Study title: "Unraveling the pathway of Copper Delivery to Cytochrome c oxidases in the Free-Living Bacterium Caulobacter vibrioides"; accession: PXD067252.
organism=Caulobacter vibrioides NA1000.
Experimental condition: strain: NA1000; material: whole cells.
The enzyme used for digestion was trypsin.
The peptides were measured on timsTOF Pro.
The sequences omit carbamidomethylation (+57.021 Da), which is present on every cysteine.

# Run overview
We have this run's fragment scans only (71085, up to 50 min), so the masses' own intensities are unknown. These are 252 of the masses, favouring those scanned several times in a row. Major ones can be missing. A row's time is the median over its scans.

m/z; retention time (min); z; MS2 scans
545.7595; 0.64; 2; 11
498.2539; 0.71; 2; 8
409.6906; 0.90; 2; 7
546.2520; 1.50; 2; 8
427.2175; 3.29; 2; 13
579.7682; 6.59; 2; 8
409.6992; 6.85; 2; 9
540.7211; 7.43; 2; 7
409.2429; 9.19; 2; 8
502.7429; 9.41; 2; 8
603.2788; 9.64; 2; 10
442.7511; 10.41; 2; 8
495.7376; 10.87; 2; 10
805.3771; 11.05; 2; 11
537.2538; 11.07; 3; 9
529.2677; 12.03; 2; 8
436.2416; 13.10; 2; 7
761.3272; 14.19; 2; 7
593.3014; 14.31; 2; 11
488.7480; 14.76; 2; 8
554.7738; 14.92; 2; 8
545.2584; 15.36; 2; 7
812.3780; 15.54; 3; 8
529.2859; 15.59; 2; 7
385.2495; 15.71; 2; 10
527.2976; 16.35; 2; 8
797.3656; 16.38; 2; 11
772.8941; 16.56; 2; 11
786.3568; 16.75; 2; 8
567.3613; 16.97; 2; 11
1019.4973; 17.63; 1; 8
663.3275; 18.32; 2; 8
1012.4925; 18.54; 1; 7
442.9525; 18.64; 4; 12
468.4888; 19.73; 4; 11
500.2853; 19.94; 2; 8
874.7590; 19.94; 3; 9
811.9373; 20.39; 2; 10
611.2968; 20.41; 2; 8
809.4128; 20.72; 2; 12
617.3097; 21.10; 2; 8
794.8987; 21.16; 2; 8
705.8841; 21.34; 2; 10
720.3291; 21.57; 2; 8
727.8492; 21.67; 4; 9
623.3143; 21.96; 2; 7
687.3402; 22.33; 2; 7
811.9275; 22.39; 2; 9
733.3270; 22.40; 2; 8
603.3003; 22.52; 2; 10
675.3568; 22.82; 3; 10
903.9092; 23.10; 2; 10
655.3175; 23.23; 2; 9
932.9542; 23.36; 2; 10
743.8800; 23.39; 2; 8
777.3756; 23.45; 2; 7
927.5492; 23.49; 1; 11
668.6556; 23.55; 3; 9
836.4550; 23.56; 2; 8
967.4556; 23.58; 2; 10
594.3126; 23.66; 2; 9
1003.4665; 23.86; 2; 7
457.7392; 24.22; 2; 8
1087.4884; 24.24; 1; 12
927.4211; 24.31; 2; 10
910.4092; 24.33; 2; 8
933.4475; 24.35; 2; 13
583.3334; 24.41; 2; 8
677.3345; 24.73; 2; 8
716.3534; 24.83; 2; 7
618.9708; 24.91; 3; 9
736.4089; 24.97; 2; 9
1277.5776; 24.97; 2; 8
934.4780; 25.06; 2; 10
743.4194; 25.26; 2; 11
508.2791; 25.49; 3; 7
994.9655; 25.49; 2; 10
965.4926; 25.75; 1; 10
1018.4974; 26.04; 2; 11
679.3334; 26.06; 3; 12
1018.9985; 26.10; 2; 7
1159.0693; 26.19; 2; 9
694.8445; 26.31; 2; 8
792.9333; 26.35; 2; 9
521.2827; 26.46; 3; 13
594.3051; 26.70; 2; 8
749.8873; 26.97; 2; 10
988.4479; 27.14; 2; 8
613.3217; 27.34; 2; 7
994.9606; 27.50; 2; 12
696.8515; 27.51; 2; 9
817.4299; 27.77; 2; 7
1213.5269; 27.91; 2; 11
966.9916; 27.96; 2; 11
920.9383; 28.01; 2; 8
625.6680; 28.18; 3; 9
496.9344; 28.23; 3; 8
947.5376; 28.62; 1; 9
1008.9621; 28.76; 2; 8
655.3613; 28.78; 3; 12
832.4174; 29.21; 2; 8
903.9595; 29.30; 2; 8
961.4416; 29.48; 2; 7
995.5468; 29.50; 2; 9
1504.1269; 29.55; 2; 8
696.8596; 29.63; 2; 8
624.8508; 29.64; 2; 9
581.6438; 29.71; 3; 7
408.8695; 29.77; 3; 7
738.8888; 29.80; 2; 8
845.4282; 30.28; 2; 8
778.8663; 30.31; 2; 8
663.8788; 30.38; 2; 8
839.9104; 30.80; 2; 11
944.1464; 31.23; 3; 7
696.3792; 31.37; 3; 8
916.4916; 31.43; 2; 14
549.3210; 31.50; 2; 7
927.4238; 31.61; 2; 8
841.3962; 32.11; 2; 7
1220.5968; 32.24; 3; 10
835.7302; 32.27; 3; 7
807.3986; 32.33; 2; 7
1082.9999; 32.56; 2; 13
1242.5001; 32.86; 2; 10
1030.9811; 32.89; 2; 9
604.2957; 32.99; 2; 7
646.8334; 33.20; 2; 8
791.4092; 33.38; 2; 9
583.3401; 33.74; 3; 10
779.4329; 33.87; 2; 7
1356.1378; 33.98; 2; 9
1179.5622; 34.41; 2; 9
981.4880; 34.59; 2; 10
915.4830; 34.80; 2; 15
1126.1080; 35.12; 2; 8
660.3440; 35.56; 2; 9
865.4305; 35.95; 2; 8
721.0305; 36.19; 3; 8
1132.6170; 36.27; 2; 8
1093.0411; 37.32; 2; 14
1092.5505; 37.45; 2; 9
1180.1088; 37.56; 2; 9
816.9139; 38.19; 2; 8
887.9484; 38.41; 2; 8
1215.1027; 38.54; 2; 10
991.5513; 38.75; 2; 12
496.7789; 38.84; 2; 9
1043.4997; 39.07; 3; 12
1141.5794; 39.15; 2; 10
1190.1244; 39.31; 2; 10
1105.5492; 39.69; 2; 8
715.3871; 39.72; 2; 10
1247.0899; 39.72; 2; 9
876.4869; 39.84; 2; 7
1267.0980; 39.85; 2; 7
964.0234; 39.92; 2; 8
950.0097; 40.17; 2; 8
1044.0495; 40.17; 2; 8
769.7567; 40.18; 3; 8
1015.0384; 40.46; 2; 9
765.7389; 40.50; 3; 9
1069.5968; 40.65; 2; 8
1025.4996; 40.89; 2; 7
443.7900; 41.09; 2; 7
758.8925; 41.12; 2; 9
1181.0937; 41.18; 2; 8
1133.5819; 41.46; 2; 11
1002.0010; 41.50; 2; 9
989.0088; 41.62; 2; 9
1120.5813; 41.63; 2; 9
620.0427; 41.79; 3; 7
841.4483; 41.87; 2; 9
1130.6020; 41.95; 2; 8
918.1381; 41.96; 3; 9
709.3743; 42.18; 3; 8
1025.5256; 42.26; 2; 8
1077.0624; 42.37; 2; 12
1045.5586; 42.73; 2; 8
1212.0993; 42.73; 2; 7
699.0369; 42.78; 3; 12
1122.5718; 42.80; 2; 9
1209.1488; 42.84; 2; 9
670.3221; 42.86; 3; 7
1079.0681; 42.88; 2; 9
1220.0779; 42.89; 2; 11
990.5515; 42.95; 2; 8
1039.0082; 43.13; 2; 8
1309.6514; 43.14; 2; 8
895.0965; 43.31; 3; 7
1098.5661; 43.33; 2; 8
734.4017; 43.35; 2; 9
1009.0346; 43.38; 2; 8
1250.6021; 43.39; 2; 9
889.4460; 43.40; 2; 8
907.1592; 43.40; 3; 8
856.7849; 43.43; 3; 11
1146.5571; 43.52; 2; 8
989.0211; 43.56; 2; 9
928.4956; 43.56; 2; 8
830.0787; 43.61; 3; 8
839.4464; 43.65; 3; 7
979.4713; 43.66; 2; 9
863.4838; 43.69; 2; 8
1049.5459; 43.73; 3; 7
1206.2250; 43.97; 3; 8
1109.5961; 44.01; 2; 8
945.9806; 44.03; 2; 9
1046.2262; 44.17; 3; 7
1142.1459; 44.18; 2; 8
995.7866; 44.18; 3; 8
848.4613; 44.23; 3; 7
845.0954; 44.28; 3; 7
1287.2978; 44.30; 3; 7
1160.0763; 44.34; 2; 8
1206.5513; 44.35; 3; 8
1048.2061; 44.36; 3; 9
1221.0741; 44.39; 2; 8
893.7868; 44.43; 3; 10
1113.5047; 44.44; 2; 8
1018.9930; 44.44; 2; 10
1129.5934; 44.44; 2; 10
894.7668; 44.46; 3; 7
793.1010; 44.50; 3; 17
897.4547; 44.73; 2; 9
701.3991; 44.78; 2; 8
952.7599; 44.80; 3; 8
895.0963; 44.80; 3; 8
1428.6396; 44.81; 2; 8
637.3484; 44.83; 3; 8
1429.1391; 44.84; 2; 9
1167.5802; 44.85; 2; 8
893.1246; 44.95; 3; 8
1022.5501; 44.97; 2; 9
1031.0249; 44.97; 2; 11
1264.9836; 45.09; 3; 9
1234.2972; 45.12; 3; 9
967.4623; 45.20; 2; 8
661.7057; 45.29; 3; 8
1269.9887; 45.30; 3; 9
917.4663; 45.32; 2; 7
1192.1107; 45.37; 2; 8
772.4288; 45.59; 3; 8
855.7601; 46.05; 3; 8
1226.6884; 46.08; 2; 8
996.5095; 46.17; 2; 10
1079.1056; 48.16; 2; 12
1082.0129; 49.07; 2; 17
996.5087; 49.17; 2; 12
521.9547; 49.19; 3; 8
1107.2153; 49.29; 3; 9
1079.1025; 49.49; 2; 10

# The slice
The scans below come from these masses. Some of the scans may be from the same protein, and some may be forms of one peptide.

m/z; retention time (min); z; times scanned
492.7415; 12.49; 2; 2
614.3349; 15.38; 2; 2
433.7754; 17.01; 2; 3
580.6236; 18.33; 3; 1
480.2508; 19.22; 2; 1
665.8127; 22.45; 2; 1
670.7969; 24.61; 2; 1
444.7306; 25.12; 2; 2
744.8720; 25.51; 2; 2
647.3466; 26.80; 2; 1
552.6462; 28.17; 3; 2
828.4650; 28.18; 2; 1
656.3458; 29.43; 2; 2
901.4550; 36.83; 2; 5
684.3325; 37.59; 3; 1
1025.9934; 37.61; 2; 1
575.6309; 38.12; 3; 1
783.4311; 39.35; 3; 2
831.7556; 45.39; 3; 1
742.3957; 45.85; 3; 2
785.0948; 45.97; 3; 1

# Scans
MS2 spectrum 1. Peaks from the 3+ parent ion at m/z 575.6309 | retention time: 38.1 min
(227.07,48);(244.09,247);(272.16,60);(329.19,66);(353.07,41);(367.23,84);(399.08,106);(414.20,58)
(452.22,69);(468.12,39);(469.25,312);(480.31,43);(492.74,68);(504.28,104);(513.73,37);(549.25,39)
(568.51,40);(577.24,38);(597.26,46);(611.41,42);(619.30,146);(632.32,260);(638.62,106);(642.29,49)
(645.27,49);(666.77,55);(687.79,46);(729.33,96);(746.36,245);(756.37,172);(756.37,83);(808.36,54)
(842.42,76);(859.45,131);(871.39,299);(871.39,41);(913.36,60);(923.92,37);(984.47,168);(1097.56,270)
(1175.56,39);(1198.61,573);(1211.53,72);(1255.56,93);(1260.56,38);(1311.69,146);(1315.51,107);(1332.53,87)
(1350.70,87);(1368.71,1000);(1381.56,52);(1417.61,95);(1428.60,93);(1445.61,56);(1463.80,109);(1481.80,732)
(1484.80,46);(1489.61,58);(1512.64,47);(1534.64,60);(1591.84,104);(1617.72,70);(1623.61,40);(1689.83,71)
Call: DQLGLTLLDHDETVR - 99%
Protein: 3-ketoacyl-CoA thiolase (CCNA_00075, A0A0H3C565)
Peak assignments:
1368.71 → y12
1481.80 → y13
1198.61 → y10
1097.56 → y9
244.09 → b2
756.37 → y6
984.47 → y8
619.30 → y5
1311.69 → y11
1463.80 → y13-H2O
504.28 → y4
1591.84 → y14-H2O
1350.70 → y12-H2O
492.74 → y8 2+
272.16 → internal-GLT
414.20 → b4
227.07 → b2-NH3
871.39 → y7

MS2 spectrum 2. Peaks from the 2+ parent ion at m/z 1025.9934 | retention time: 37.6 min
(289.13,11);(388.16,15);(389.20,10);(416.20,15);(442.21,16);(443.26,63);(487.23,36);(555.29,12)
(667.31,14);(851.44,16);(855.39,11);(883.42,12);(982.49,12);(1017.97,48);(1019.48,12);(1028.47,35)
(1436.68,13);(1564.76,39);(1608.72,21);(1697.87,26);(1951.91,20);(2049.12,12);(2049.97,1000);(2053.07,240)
Call: VCGVAPEGLWMHVGDPQAK - 90%
Protein: N-acetylmuramate alpha-1-phosphate uridylyltransferase (murU, Q9A2M1)
Peak assignments:
443.26 → y4
1564.76 → y14
487.23 → b5
1608.72 → b15
1951.91 → y18
851.44 → y8
416.20 → b4
1436.68 → b13
883.42 → b9
982.49 → y9

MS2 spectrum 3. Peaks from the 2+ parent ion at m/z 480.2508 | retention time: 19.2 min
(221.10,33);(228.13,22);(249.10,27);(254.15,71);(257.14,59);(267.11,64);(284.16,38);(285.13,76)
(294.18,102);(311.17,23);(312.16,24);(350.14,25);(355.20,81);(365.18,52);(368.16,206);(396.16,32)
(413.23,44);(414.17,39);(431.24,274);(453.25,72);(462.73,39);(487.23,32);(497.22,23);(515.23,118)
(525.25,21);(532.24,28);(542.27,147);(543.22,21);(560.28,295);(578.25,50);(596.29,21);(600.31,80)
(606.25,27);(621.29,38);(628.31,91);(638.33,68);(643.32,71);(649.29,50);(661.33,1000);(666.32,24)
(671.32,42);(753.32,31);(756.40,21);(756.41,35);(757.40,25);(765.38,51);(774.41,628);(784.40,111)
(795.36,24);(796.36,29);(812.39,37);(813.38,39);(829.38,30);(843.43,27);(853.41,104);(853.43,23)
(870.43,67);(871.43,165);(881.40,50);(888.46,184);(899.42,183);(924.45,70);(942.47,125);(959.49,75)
Call: ANLTEHFK - 99%
Protein: Small ribosomal subunit protein uS15 (rpsO, B8GWZ1)
Peak assignments:
661.33 → y5
774.41 → y6
560.28 → y4
431.24 → y3
368.16 → internal-TEH
888.46 → y7
871.43 → y7-NH3
542.27 → y4-H2O
515.23 → internal-TEHF
294.18 → y2
285.13 → internal-HF
959.49 → prec
643.32 → y5-H2O
638.33 → a6
267.11 → internal-EH
257.14 → internal-HF-CO
649.29 → b6-NH3
413.23 → y3-H2O
813.38 → b7
414.17 → internal-EHF
756.41 → y6-H2O
796.36 → b7-NH3
249.10 → internal-EH-H2O
666.32 → b6
228.13 → internal-NL

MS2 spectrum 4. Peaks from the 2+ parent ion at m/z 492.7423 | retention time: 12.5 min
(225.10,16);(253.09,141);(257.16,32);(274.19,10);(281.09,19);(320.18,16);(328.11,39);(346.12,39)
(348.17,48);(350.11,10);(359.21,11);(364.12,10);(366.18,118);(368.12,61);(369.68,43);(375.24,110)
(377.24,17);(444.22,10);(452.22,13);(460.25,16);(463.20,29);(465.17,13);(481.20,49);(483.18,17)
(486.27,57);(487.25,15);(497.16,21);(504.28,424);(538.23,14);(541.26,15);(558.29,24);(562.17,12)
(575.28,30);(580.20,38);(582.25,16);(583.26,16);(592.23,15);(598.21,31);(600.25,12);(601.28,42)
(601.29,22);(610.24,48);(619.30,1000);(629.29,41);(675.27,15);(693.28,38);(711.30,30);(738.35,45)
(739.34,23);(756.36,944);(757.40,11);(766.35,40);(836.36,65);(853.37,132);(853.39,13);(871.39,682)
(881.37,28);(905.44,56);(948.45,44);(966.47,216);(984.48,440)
Compared with scan 1, this peptide measures about 740.40 Da lighter. Recurring here: scan 1's y4, y5, y6 and y7.
Call: LDHDETVR - 99%
Protein: 3-ketoacyl-CoA thiolase (CCNA_00075, A0A0H3C565)
Peak assignments:
619.30 → y5
756.36 → y6
871.39 → y7
984.48 → prec
504.28 → y4
366.18 → b3
375.24 → y3
368.12 → internal-DHD
486.27 → y4-H2O
481.20 → b4
348.17 → b3-H2O
610.24 → b5
738.35 → y6-H2O
369.68 → y6-H2O 2+
346.12 → internal-DET
328.11 → internal-DET-H2O
693.28 → b6-H2O
257.16 → y2-NH3
711.30 → b6
463.20 → b4-H2O
739.34 → y6-NH3
601.29 → y5-H2O
497.16 → internal-DHDE
592.23 → b5-H2O
487.25 → y4-NH3
853.39 → y7-H2O
274.19 → y2

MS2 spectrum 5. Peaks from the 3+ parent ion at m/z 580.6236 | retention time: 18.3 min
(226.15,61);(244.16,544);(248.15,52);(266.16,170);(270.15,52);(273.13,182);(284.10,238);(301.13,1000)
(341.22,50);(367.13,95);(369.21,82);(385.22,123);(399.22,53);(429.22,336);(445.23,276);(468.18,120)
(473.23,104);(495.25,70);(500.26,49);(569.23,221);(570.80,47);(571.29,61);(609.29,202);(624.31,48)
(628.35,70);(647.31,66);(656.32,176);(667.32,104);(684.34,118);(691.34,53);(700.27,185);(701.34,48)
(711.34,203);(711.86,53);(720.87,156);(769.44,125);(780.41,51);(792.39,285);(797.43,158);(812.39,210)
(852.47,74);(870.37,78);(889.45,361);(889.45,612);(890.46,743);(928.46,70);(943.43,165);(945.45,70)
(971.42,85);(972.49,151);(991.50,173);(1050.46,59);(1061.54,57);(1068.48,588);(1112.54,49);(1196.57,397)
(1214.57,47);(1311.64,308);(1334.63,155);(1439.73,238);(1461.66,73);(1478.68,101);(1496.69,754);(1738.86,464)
Call: YHKPTGLMTTHNDPK - 99%
Protein: Pseudouridine synthase (CCNA_00230, A0A0H3C6A3)
Peak assignments:
301.13 → b2
1496.69 → b13
244.16 → y2
1196.57 → y11-H2O
429.22 → b3
1311.64 → y12
1439.73 → y13
812.39 → y7
711.34 → y6
273.13 → a2
656.32 → y12 2+
266.16 → internal-HK
943.43 → y8
797.43 → b7
769.44 → a7
468.18 → internal-THND
684.34 → b6
473.23 → y4
667.32 → b6-NH3
1478.68 → b13-H2O
367.13 → internal-HND
369.21 → internal-PTGL
928.46 → b8
647.31 → y12-H2O 2+
226.15 → y2-H2O
691.34 → b12 2+
399.22 → b7 2+
711.86 → y13-NH3 2+
780.41 → b7-NH3
1112.54 → b10-H2O
1214.57 → y11

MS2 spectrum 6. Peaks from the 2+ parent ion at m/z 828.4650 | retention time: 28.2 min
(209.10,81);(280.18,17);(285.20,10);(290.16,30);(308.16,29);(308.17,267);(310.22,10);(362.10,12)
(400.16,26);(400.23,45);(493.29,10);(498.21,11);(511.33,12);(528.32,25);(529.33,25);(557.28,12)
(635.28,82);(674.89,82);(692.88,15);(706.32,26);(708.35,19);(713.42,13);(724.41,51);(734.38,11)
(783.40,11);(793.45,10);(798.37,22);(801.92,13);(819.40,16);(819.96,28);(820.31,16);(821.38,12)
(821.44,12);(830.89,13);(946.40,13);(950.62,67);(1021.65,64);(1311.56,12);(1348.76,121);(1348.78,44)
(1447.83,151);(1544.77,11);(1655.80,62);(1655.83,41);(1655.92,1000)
Call: AHVPDDAPIVLKPGAR - 90%
Protein: Deoxyuridine 5'-triphosphate nucleotidohydrolase (dut, B8GVZ0)
Peak assignments:
1655.92 → prec
308.17 → b3
1447.83 → y14
1348.76 → y13
674.89 → y13 2+
635.28 → b6
209.10 → b2
950.62 → y9
1021.65 → y10
724.41 → y14 2+
400.23 → y4
290.16 → b3-H2O
819.96 → prec-NH3 2+
706.32 → b7
528.32 → y5
280.18 → a3
511.33 → y10 2+

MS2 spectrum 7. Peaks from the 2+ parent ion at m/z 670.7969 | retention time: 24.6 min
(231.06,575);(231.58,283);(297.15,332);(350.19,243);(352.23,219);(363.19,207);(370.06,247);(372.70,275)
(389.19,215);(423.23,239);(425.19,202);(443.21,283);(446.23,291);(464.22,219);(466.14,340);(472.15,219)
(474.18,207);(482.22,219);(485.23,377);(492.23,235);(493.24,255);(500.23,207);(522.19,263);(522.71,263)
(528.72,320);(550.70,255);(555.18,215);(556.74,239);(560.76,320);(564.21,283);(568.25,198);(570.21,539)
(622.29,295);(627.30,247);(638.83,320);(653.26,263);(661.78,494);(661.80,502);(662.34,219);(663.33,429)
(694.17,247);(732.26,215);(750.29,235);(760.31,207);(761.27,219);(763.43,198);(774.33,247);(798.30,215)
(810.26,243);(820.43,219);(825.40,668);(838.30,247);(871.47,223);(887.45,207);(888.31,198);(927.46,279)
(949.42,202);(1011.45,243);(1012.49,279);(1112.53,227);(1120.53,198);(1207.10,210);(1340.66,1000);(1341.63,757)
Call: DDVDAYAVESQ(+0.98)K - 95%
Protein: 3-ketoacyl-CoA thiolase (CCNA_00075, A0A0H3C565)
Peak assignments:
825.40 → y7
231.06 → b2
661.80 → prec-H2O 2+
1011.45 → y9
492.23 → y4
750.29 → b7
662.34 → y6
363.19 → y3

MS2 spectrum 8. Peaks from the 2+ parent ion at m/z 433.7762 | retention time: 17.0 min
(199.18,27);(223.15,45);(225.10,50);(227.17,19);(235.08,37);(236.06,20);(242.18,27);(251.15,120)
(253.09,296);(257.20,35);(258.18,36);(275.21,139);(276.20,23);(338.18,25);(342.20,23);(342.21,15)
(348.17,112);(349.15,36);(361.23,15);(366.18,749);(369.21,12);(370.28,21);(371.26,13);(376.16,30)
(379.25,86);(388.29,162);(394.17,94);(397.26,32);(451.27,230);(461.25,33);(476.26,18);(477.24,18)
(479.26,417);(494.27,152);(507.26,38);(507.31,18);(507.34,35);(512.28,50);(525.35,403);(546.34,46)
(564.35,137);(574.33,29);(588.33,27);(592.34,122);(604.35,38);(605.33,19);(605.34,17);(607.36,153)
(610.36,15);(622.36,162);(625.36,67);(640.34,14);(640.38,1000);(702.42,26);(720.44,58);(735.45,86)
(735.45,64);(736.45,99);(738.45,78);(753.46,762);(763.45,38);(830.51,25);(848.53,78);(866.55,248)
Call: LLDHLKK - 99%
Protein: Small ribosomal subunit protein uS15 (rpsO, B8GWZ1)
Peak assignments:
640.38 → y5
753.46 → y6
366.18 → internal-LDH
479.26 → b4
525.35 → y4
253.09 → internal-DH
866.55 → prec
451.27 → a4
388.29 → y3
494.27 → internal-DHLK
275.21 → y2
564.35 → a5
592.34 → b5
251.15 → internal-HL
379.25 → internal-HLK
735.45 → y6-H2O
720.44 → b6
225.10 → internal-DH-CO
223.15 → internal-HL-CO
258.18 → y2-NH3
507.34 → y4-H2O
257.20 → y2-H2O
461.25 → b4-H2O
574.33 → b5-H2O
242.18 → internal-LK
199.18 → a2
702.42 → b6-H2O
342.20 → b3
370.28 → y3-H2O
227.17 → b2
371.26 → y3-NH3

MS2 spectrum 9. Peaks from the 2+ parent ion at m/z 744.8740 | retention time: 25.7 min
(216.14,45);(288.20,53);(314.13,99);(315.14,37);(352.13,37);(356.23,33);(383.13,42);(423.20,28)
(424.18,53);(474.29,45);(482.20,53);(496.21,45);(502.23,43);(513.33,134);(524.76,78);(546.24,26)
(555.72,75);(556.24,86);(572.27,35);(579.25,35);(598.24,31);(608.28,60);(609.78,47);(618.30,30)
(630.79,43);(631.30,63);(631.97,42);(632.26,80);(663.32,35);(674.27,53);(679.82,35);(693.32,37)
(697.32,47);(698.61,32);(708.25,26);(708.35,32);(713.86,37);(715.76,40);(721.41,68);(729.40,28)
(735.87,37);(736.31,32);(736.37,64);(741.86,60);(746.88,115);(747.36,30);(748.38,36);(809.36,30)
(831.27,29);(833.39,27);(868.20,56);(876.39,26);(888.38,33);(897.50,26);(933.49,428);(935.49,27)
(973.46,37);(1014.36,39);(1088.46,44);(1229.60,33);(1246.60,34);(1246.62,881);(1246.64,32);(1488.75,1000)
Call: EIPTDPDHAPLAGR - 90%
Protein: RNA polymerase ECF-type sigma factor (CCNA_02790, A0A0H3CAQ5)
Peak assignments:
1488.75 → prec
1246.62 → y12
933.49 → y9
524.76 → y10 2+
721.41 → y7
736.37 → prec-NH3 2+
735.87 → prec-H2O 2+
1229.60 → y12-NH3

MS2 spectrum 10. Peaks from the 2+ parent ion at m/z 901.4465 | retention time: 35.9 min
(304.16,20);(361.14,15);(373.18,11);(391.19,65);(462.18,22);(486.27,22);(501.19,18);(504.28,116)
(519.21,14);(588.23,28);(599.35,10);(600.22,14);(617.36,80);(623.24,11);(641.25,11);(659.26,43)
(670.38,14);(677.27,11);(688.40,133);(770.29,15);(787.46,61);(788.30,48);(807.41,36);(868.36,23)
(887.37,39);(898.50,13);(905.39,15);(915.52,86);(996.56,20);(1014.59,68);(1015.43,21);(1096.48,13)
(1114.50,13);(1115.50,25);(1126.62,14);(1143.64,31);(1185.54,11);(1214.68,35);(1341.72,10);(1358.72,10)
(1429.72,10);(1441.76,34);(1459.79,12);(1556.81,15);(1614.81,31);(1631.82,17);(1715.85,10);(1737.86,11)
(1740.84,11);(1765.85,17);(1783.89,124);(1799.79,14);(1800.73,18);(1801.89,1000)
Call: STGDTGS(-18.01)AEVQVAILSER - 75%; else STGDT(-18.01)GSAEVQVAILSER - 10%
Protein: Small ribosomal subunit protein uS15 (rpsO, B8GWZ1)
Peak assignments (top candidate):
1801.89 → prec
688.40 → y6
504.28 → y4
915.52 → y8
617.36 → y5
1014.59 → y9
391.19 → y3
787.46 → y7
788.30 → b9
659.26 → b8
887.37 → b10
807.41 → y16 2+
1214.68 → y11
1441.76 → y14
1143.64 → y10
588.23 → b7
486.27 → y4-H2O
462.18 → b5
1015.43 → b11
304.16 → y2
501.19 → b6-H2O
361.14 → b4
770.29 → b9-H2O
519.21 → b6
670.38 → y6-H2O
1126.62 → y10-NH3
1096.48 → b12-H2O
1114.50 → b12
898.50 → y8-NH3
641.25 → b8-H2O
373.18 → y3-H2O
1185.54 → b13
599.35 → y5-H2O

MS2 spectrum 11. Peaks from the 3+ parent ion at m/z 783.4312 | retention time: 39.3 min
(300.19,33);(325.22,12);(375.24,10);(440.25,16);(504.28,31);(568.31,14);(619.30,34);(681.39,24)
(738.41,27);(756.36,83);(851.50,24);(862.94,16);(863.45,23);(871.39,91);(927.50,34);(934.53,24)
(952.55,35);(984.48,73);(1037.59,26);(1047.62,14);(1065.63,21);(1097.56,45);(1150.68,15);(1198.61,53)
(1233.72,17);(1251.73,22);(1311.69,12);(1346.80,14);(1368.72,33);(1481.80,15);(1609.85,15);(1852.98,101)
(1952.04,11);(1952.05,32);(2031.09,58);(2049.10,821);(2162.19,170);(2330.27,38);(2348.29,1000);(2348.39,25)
Relative to scan 1, this peptide measures about 623.40 Da heavier. Recurring here: scan 1's y6, y7, y8, y9, y10, y11, y12 and y13. Moved by the same mass: scan 1's b4 to 1037.59 (b10 here).
Call: SVIPVKDQLGLTLLDHDETVR - 99%
Protein: 3-ketoacyl-CoA thiolase (CCNA_00075, A0A0H3C565)
Peak assignments:
2348.29 → prec
2049.10 → y18
2162.19 → y19
1852.98 → y16
871.39 → y7
756.36 → y6
984.48 → y8
2031.09 → y18-H2O
1198.61 → y10
1097.56 → y9
619.30 → y5
1368.72 → y12
300.19 → b3
504.28 → y4
1037.59 → b10
681.39 → internal-PVKDQL
863.45 → y15 2+ 13C
1251.73 → b12
1233.72 → b12-H2O
440.25 → internal-PVKD
862.94 → y15 2+
1150.68 → b11
1481.80 → y13
1609.85 → y14
1346.80 → b13-H2O
568.31 → internal-PVKDQ
325.22 → internal-PVK
1311.69 → y11
1952.04 → y17
375.24 → y3

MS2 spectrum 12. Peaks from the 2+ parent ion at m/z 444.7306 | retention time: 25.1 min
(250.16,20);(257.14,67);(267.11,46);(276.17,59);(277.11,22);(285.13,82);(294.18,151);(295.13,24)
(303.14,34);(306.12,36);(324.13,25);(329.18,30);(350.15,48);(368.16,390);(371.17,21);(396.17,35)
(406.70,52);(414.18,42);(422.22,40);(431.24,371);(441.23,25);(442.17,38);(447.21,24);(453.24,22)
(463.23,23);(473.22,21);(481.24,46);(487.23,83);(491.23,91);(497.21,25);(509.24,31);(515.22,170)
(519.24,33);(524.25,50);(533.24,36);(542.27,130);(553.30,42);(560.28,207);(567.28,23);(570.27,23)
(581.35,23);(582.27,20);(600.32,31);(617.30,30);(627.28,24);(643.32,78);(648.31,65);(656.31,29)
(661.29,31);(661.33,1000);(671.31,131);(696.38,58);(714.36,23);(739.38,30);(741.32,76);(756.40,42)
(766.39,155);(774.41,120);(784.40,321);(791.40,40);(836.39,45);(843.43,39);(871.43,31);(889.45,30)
Relative to scan 3, this peptide measures about 71.04 Da lighter. Shared peaks include scan 3's y2, y3, y4, y5 and y6.
Call: NLTEHFK - 99%
Protein: Small ribosomal subunit protein uS15 (rpsO, B8GWZ1)
Peak assignments:
661.33 → y5
368.16 → internal-TEH
431.24 → y3
560.28 → y4
515.22 → internal-TEHF
294.18 → y2
542.27 → y4-H2O
774.41 → y6
285.13 → internal-HF
643.32 → y5-H2O
257.14 → internal-HF-CO
276.17 → y2-H2O
350.15 → internal-TEH-H2O
481.24 → internal-LTEH
267.11 → internal-EH
414.18 → internal-EHF
756.40 → y6-H2O
396.17 → internal-EHF-H2O
329.18 → b3

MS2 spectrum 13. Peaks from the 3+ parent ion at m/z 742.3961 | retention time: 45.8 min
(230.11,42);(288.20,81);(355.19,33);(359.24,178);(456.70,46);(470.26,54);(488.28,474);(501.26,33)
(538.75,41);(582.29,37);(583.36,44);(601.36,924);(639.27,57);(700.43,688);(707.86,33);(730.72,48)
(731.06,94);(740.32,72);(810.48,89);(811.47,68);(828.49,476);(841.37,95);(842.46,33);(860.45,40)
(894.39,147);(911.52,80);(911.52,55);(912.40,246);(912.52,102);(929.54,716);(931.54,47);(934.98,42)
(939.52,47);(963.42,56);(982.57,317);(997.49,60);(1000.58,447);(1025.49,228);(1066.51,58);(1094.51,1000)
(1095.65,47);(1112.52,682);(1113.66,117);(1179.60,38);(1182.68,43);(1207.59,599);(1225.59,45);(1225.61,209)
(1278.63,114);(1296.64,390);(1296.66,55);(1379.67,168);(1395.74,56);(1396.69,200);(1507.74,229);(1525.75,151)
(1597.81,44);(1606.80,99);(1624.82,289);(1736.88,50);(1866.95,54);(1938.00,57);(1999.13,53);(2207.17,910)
Call: DGSLHETTALSLATQVLEALR - 99%
Protein: 3-ketoacyl-CoA thiolase (CCNA_00075, A0A0H3C565)
Peak assignments:
1094.51 → b11-H2O
601.36 → y5
929.54 → y8
700.43 → y6
1112.52 → b11
1207.59 → b12-H2O
828.49 → y7
488.28 → y4
1000.58 → y9
1296.64 → b13
982.57 → y9-H2O
1624.82 → b16
912.40 → b9
1507.74 → b15-H2O
1025.49 → b10
1225.61 → b12
359.24 → y3
1379.67 → b14-H2O
1525.75 → b15
894.39 → b9-H2O
1113.66 → y10
1278.63 → b13-H2O
912.52 → y8-NH3
1606.80 → b16-H2O
841.37 → b8
810.48 → y7-H2O
288.20 → y2
740.32 → b7
811.47 → y7-NH3
997.49 → a10
1938.00 → b19
639.27 → b6
911.52 → y8-H2O
1866.95 → b18
470.26 → internal-QVLE
1095.65 → y10-H2O
456.70 → b9 2+
583.36 → y5-H2O
1182.68 → y11-H2O
860.45 → b17-H2O 2+

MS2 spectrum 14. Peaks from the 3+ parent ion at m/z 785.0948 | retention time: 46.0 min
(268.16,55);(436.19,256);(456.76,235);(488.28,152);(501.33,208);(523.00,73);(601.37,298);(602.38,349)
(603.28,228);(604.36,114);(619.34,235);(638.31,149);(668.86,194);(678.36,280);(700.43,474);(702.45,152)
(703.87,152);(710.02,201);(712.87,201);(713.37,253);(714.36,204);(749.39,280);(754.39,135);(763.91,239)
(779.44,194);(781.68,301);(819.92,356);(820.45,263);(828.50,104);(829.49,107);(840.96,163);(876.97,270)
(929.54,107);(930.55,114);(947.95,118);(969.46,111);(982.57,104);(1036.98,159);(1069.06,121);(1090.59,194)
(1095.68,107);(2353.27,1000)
Relative to scan 13, this peptide measures about 128.10 Da heavier. Recurring here: scan 13's y4, y5, y6, y7 and y8. Moved by the same mass: scan 13's b8 to 969.46 (b9 here).
Call: KDGSLHETTALSLATQVLEALR - 90%
Protein: 3-ketoacyl-CoA thiolase (CCNA_00075, A0A0H3C565)
Peak assignments:
2353.27 → prec
700.43 → y6
601.37 → y5
876.97 → b17 2+
713.37 → b14 2+ 13C
456.76 → y8-NH3 2+
712.87 → b14 2+
488.28 → y4
703.87 → b14-H2O 2+
638.31 → b6
754.39 → b15-H2O 2+
969.46 → b9
929.54 → y8
828.50 → y7
982.57 → y9-H2O

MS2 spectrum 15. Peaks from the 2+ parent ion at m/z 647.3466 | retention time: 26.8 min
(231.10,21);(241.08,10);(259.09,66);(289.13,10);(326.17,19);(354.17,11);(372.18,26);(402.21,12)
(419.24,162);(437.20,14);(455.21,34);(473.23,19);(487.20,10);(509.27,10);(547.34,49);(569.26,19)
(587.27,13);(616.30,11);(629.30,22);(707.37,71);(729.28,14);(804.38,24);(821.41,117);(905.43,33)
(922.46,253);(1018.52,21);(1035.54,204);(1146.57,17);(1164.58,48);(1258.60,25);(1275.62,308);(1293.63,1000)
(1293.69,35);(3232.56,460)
Call: not identified

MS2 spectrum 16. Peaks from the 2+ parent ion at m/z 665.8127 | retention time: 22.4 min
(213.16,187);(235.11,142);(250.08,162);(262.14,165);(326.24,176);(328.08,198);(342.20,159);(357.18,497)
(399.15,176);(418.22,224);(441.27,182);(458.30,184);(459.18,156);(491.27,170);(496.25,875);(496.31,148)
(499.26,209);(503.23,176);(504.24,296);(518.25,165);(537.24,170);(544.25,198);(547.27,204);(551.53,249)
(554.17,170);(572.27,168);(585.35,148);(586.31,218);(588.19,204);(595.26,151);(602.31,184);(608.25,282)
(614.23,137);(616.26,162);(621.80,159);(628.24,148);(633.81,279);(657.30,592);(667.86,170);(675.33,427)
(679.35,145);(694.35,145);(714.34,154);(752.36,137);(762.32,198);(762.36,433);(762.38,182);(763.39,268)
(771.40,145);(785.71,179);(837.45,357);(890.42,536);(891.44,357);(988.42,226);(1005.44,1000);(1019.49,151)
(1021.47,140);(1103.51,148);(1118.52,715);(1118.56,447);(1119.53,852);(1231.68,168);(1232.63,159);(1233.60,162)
Call: M(+15.99)M(+15.99)QALDIPHDK - 90%
Protein: 3-ketoacyl-CoA thiolase (CCNA_00075, A0A0H3C565)
Peak assignments:
496.25 → y4
657.30 → prec-NH3 2+
837.45 → y7
891.44 → y8-NH3
262.14 → y2

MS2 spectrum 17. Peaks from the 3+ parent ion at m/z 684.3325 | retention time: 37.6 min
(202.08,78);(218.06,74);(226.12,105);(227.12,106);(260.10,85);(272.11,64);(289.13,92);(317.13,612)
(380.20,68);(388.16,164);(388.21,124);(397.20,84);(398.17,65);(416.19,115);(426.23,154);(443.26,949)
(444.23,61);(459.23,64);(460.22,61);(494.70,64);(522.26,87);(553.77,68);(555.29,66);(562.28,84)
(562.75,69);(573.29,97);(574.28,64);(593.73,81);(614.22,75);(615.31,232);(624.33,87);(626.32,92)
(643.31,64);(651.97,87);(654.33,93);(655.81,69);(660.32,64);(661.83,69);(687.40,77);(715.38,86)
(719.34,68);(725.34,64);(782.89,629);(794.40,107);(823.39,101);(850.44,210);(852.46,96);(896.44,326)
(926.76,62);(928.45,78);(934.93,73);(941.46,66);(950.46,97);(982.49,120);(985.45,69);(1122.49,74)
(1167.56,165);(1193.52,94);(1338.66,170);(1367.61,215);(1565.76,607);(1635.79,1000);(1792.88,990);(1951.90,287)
Same neutral mass as scan 2, at another charge and at about the same time. The peaks in common include scan 2's b4, y4, y9 and y18.
Call: VCGVAPEGLWMHVGDPQAK - 99%
Protein: N-acetylmuramate alpha-1-phosphate uridylyltransferase (murU, Q9A2M1)
Peak assignments:
1635.79 → y15
443.26 → y4
782.89 → y14 2+
317.13 → b3
896.44 → y17 2+
1951.90 → y18
615.31 → y6
1338.66 → y12
388.16 → internal-CGVA
426.23 → y8 2+
982.49 → y9
416.19 → b4
226.12 → internal-PQ
289.13 → a3
260.10 → b2
397.20 → internal-VAPE
218.06 → internal-CG
660.32 → b12-H2O 2+
725.34 → y13-H2O 2+

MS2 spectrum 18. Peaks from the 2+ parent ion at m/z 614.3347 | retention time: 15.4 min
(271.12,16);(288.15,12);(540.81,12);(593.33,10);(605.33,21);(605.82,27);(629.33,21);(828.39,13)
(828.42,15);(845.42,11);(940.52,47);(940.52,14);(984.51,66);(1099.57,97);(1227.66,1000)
Call: MRPLTNDRPK - 90%
Protein: N-acetylmuramate alpha-1-phosphate uridylyltransferase (murU, Q9A2M1)
Peak assignments:
1227.66 → prec
984.51 → b8
605.82 → prec-NH3 2+
629.33 → y5
605.33 → prec-H2O 2+
271.12 → b2-NH3
940.52 → y8
828.39 → b7
288.15 → b2

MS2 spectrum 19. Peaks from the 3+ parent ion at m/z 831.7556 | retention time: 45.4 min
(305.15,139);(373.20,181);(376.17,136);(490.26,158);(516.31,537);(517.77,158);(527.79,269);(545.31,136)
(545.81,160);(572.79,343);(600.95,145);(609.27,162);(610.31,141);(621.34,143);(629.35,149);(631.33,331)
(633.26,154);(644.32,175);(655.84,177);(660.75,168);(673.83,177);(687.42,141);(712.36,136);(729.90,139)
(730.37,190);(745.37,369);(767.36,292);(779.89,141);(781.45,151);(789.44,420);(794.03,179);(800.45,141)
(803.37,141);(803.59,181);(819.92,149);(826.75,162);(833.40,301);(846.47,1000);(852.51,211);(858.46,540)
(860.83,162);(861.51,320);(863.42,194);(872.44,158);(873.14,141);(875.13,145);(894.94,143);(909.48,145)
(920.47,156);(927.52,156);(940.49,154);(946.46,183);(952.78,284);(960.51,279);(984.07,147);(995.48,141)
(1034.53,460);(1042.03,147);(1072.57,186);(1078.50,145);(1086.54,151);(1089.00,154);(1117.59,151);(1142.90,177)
Call: SDKETALITLCVGAGMGTATVIER - 90%
Protein: 3-ketoacyl-CoA thiolase (CCNA_00075, A0A0H3C565)
Peak assignments:
846.47 → y8
858.46 → b8
516.31 → y4
1034.53 → y10
789.44 → y7
745.37 → b7
572.79 → y12-H2O 2+
631.33 → y13 2+
527.79 → b10-H2O 2+
730.37 → b14 2+
1072.57 → b10
373.20 → b7 2+
517.77 → y10 2+
1086.54 → b22-H2O 2+
894.94 → b18-NH3 2+

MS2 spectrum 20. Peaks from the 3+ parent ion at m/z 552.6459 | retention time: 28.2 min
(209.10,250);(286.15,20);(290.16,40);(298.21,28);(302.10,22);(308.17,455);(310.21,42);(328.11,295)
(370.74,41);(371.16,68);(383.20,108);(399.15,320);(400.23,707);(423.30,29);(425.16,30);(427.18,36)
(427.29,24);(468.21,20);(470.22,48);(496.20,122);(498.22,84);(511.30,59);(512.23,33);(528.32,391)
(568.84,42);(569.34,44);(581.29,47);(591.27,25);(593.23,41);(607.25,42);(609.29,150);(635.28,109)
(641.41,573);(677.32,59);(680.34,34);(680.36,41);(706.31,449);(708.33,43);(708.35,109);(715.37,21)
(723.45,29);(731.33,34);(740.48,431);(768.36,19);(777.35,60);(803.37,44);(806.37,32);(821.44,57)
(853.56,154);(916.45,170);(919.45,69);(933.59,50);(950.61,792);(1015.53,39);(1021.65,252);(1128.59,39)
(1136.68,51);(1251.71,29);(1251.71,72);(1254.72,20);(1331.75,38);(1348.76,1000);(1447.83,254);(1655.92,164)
The same neutral mass as scan 6, at another charge and at about the same time. Shared peaks include scan 6's b6, b7, y4, y5, y9, y10, y13 and y14.
Call: AHVPDDAPIVLKPGAR - 99%
Protein: Deoxyuridine 5'-triphosphate nucleotidohydrolase (dut, B8GVZ0)
Peak assignments:
1348.76 → y13
950.61 → y9
400.23 → y4
641.41 → y6
308.17 → b3
706.31 → b7
740.48 → y7
528.32 → y5
399.15 → internal-PDDA
328.11 → internal-PDD
1447.83 → y14
1021.65 → y10
209.10 → b2
916.45 → b9
1655.92 → prec
853.56 → y8
609.29 → internal-PDDAPI
496.20 → internal-PDDAP
635.28 → b6
383.20 → y4-NH3
511.30 → y5-NH3
1136.68 → y11
933.59 → y9-NH3
569.34 → y11 2+ 13C
803.37 → b8
568.84 → y11 2+
310.21 → internal-PIV
370.74 → y7 2+
290.16 → b3-H2O
1128.59 → b11
1015.53 → b10
427.18 → internal-VPDD
723.45 → y7-NH3
423.30 → internal-PIVL
1251.71 → y12
427.29 → y8 2+
302.10 → internal-DDA
286.15 → y3-NH3

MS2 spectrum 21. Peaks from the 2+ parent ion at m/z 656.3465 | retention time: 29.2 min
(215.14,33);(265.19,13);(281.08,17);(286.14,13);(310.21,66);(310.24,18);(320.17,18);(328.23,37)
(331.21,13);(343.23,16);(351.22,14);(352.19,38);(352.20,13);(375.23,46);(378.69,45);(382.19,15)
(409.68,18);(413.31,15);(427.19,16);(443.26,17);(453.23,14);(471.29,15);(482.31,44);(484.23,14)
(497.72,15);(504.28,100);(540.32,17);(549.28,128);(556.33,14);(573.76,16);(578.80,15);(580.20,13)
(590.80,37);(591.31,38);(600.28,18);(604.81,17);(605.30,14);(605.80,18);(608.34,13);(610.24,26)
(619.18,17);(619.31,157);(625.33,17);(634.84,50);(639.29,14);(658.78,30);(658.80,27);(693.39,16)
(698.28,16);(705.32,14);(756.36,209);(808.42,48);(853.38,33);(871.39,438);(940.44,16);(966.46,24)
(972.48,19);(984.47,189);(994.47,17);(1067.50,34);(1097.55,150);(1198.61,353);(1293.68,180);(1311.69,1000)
Against scan 4, the neutral mass is about 327.21 Da heavier. The peaks in common include scan 4's y3, y4, y5, y6 and y7. Shifted by that mass: scan 4's b3 to 693.39 (b6 here), b4 to 808.42 (b7 here).
Call: LTLLDHDETVR - 99%
Protein: 3-ketoacyl-CoA thiolase (CCNA_00075, A0A0H3C565)
Peak assignments:
1311.69 → prec
871.39 → y7
1198.61 → y10
756.36 → y6
984.47 → y8
619.31 → y5
1097.55 → y9
549.28 → y9 2+
504.28 → y4
310.21 → b3-H2O
808.42 → b7
375.23 → y3
378.69 → y6 2+
328.23 → b3
590.80 → y10-H2O 2+
853.38 → y7-H2O
215.14 → b2
966.46 → y8-H2O
427.19 → y7-H2O 2+
693.39 → b6
484.23 → y8-NH3 2+
556.33 → b5

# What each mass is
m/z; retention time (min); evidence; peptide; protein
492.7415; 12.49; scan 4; LDHDETVR; 3-ketoacyl-CoA thiolase (A0A0H3C565)
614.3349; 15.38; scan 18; MRPLTNDRPK; murU
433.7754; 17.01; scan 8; LLDHLKK; rpsO
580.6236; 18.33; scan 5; YHKPTGLMTTHNDPK; Pseudouridine synthase (A0A0H3C6A3)
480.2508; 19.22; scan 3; ANLTEHFK; rpsO
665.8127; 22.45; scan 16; M(+15.99)M(+15.99)QALDIPHDK; 3-ketoacyl-CoA thiolase (A0A0H3C565)
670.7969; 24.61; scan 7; DDVDAYAVESQ(+0.98)K; 3-ketoacyl-CoA thiolase (A0A0H3C565)
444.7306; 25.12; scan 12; NLTEHFK; rpsO
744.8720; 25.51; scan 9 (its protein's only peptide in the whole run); EIPTDPDHAPLAGR; RNA polymerase ECF-type sigma factor (A0A0H3CAQ5) (rests on one peptide)
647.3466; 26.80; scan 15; no label; -
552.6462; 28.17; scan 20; AHVPDDAPIVLKPGAR; dut
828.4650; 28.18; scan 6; AHVPDDAPIVLKPGAR; dut
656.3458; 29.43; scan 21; LTLLDHDETVR; 3-ketoacyl-CoA thiolase (A0A0H3C565)
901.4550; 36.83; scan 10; STGDTGS(-18.01)AEVQVAILSER (site uncertain); rpsO
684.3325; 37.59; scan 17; VCGVAPEGLWMHVGDPQAK; murU
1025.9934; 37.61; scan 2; VCGVAPEGLWMHVGDPQAK; murU
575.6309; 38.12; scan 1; DQLGLTLLDHDETVR; 3-ketoacyl-CoA thiolase (A0A0H3C565)
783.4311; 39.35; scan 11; SVIPVKDQLGLTLLDHDETVR; 3-ketoacyl-CoA thiolase (A0A0H3C565)
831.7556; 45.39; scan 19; SDKETALITLCVGAGMGTATVIER; 3-ketoacyl-CoA thiolase (A0A0H3C565)
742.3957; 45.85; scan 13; DGSLHETTALSLATQVLEALR; 3-ketoacyl-CoA thiolase (A0A0H3C565)
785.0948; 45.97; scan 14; KDGSLHETTALSLATQVLEALR; 3-ketoacyl-CoA thiolase (A0A0H3C565)

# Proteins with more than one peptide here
- Scans 1, 4, 7, 11, 13, 14, 16, 19 and 21: 9 peptides of 3-ketoacyl-CoA thiolase (CCNA_00075, A0A0H3C565). These scans cover residues 19-40, 164-175, 189-209, 335-345 and 377-400 of its 401 residues.
- Scans 2, 17 and 18: 2 peptides of N-acetylmuramate alpha-1-phosphate uridylyltransferase (murU, Q9A2M1). These scans cover residues 19-28 and 214-232 of its 242 residues.
- Scans 3, 8, 10 and 12: 4 peptides of Small ribosomal subunit protein uS15 (rpsO, B8GWZ1). These scans cover residues 18-35, 37-44 and 66-72 of its 89 residues.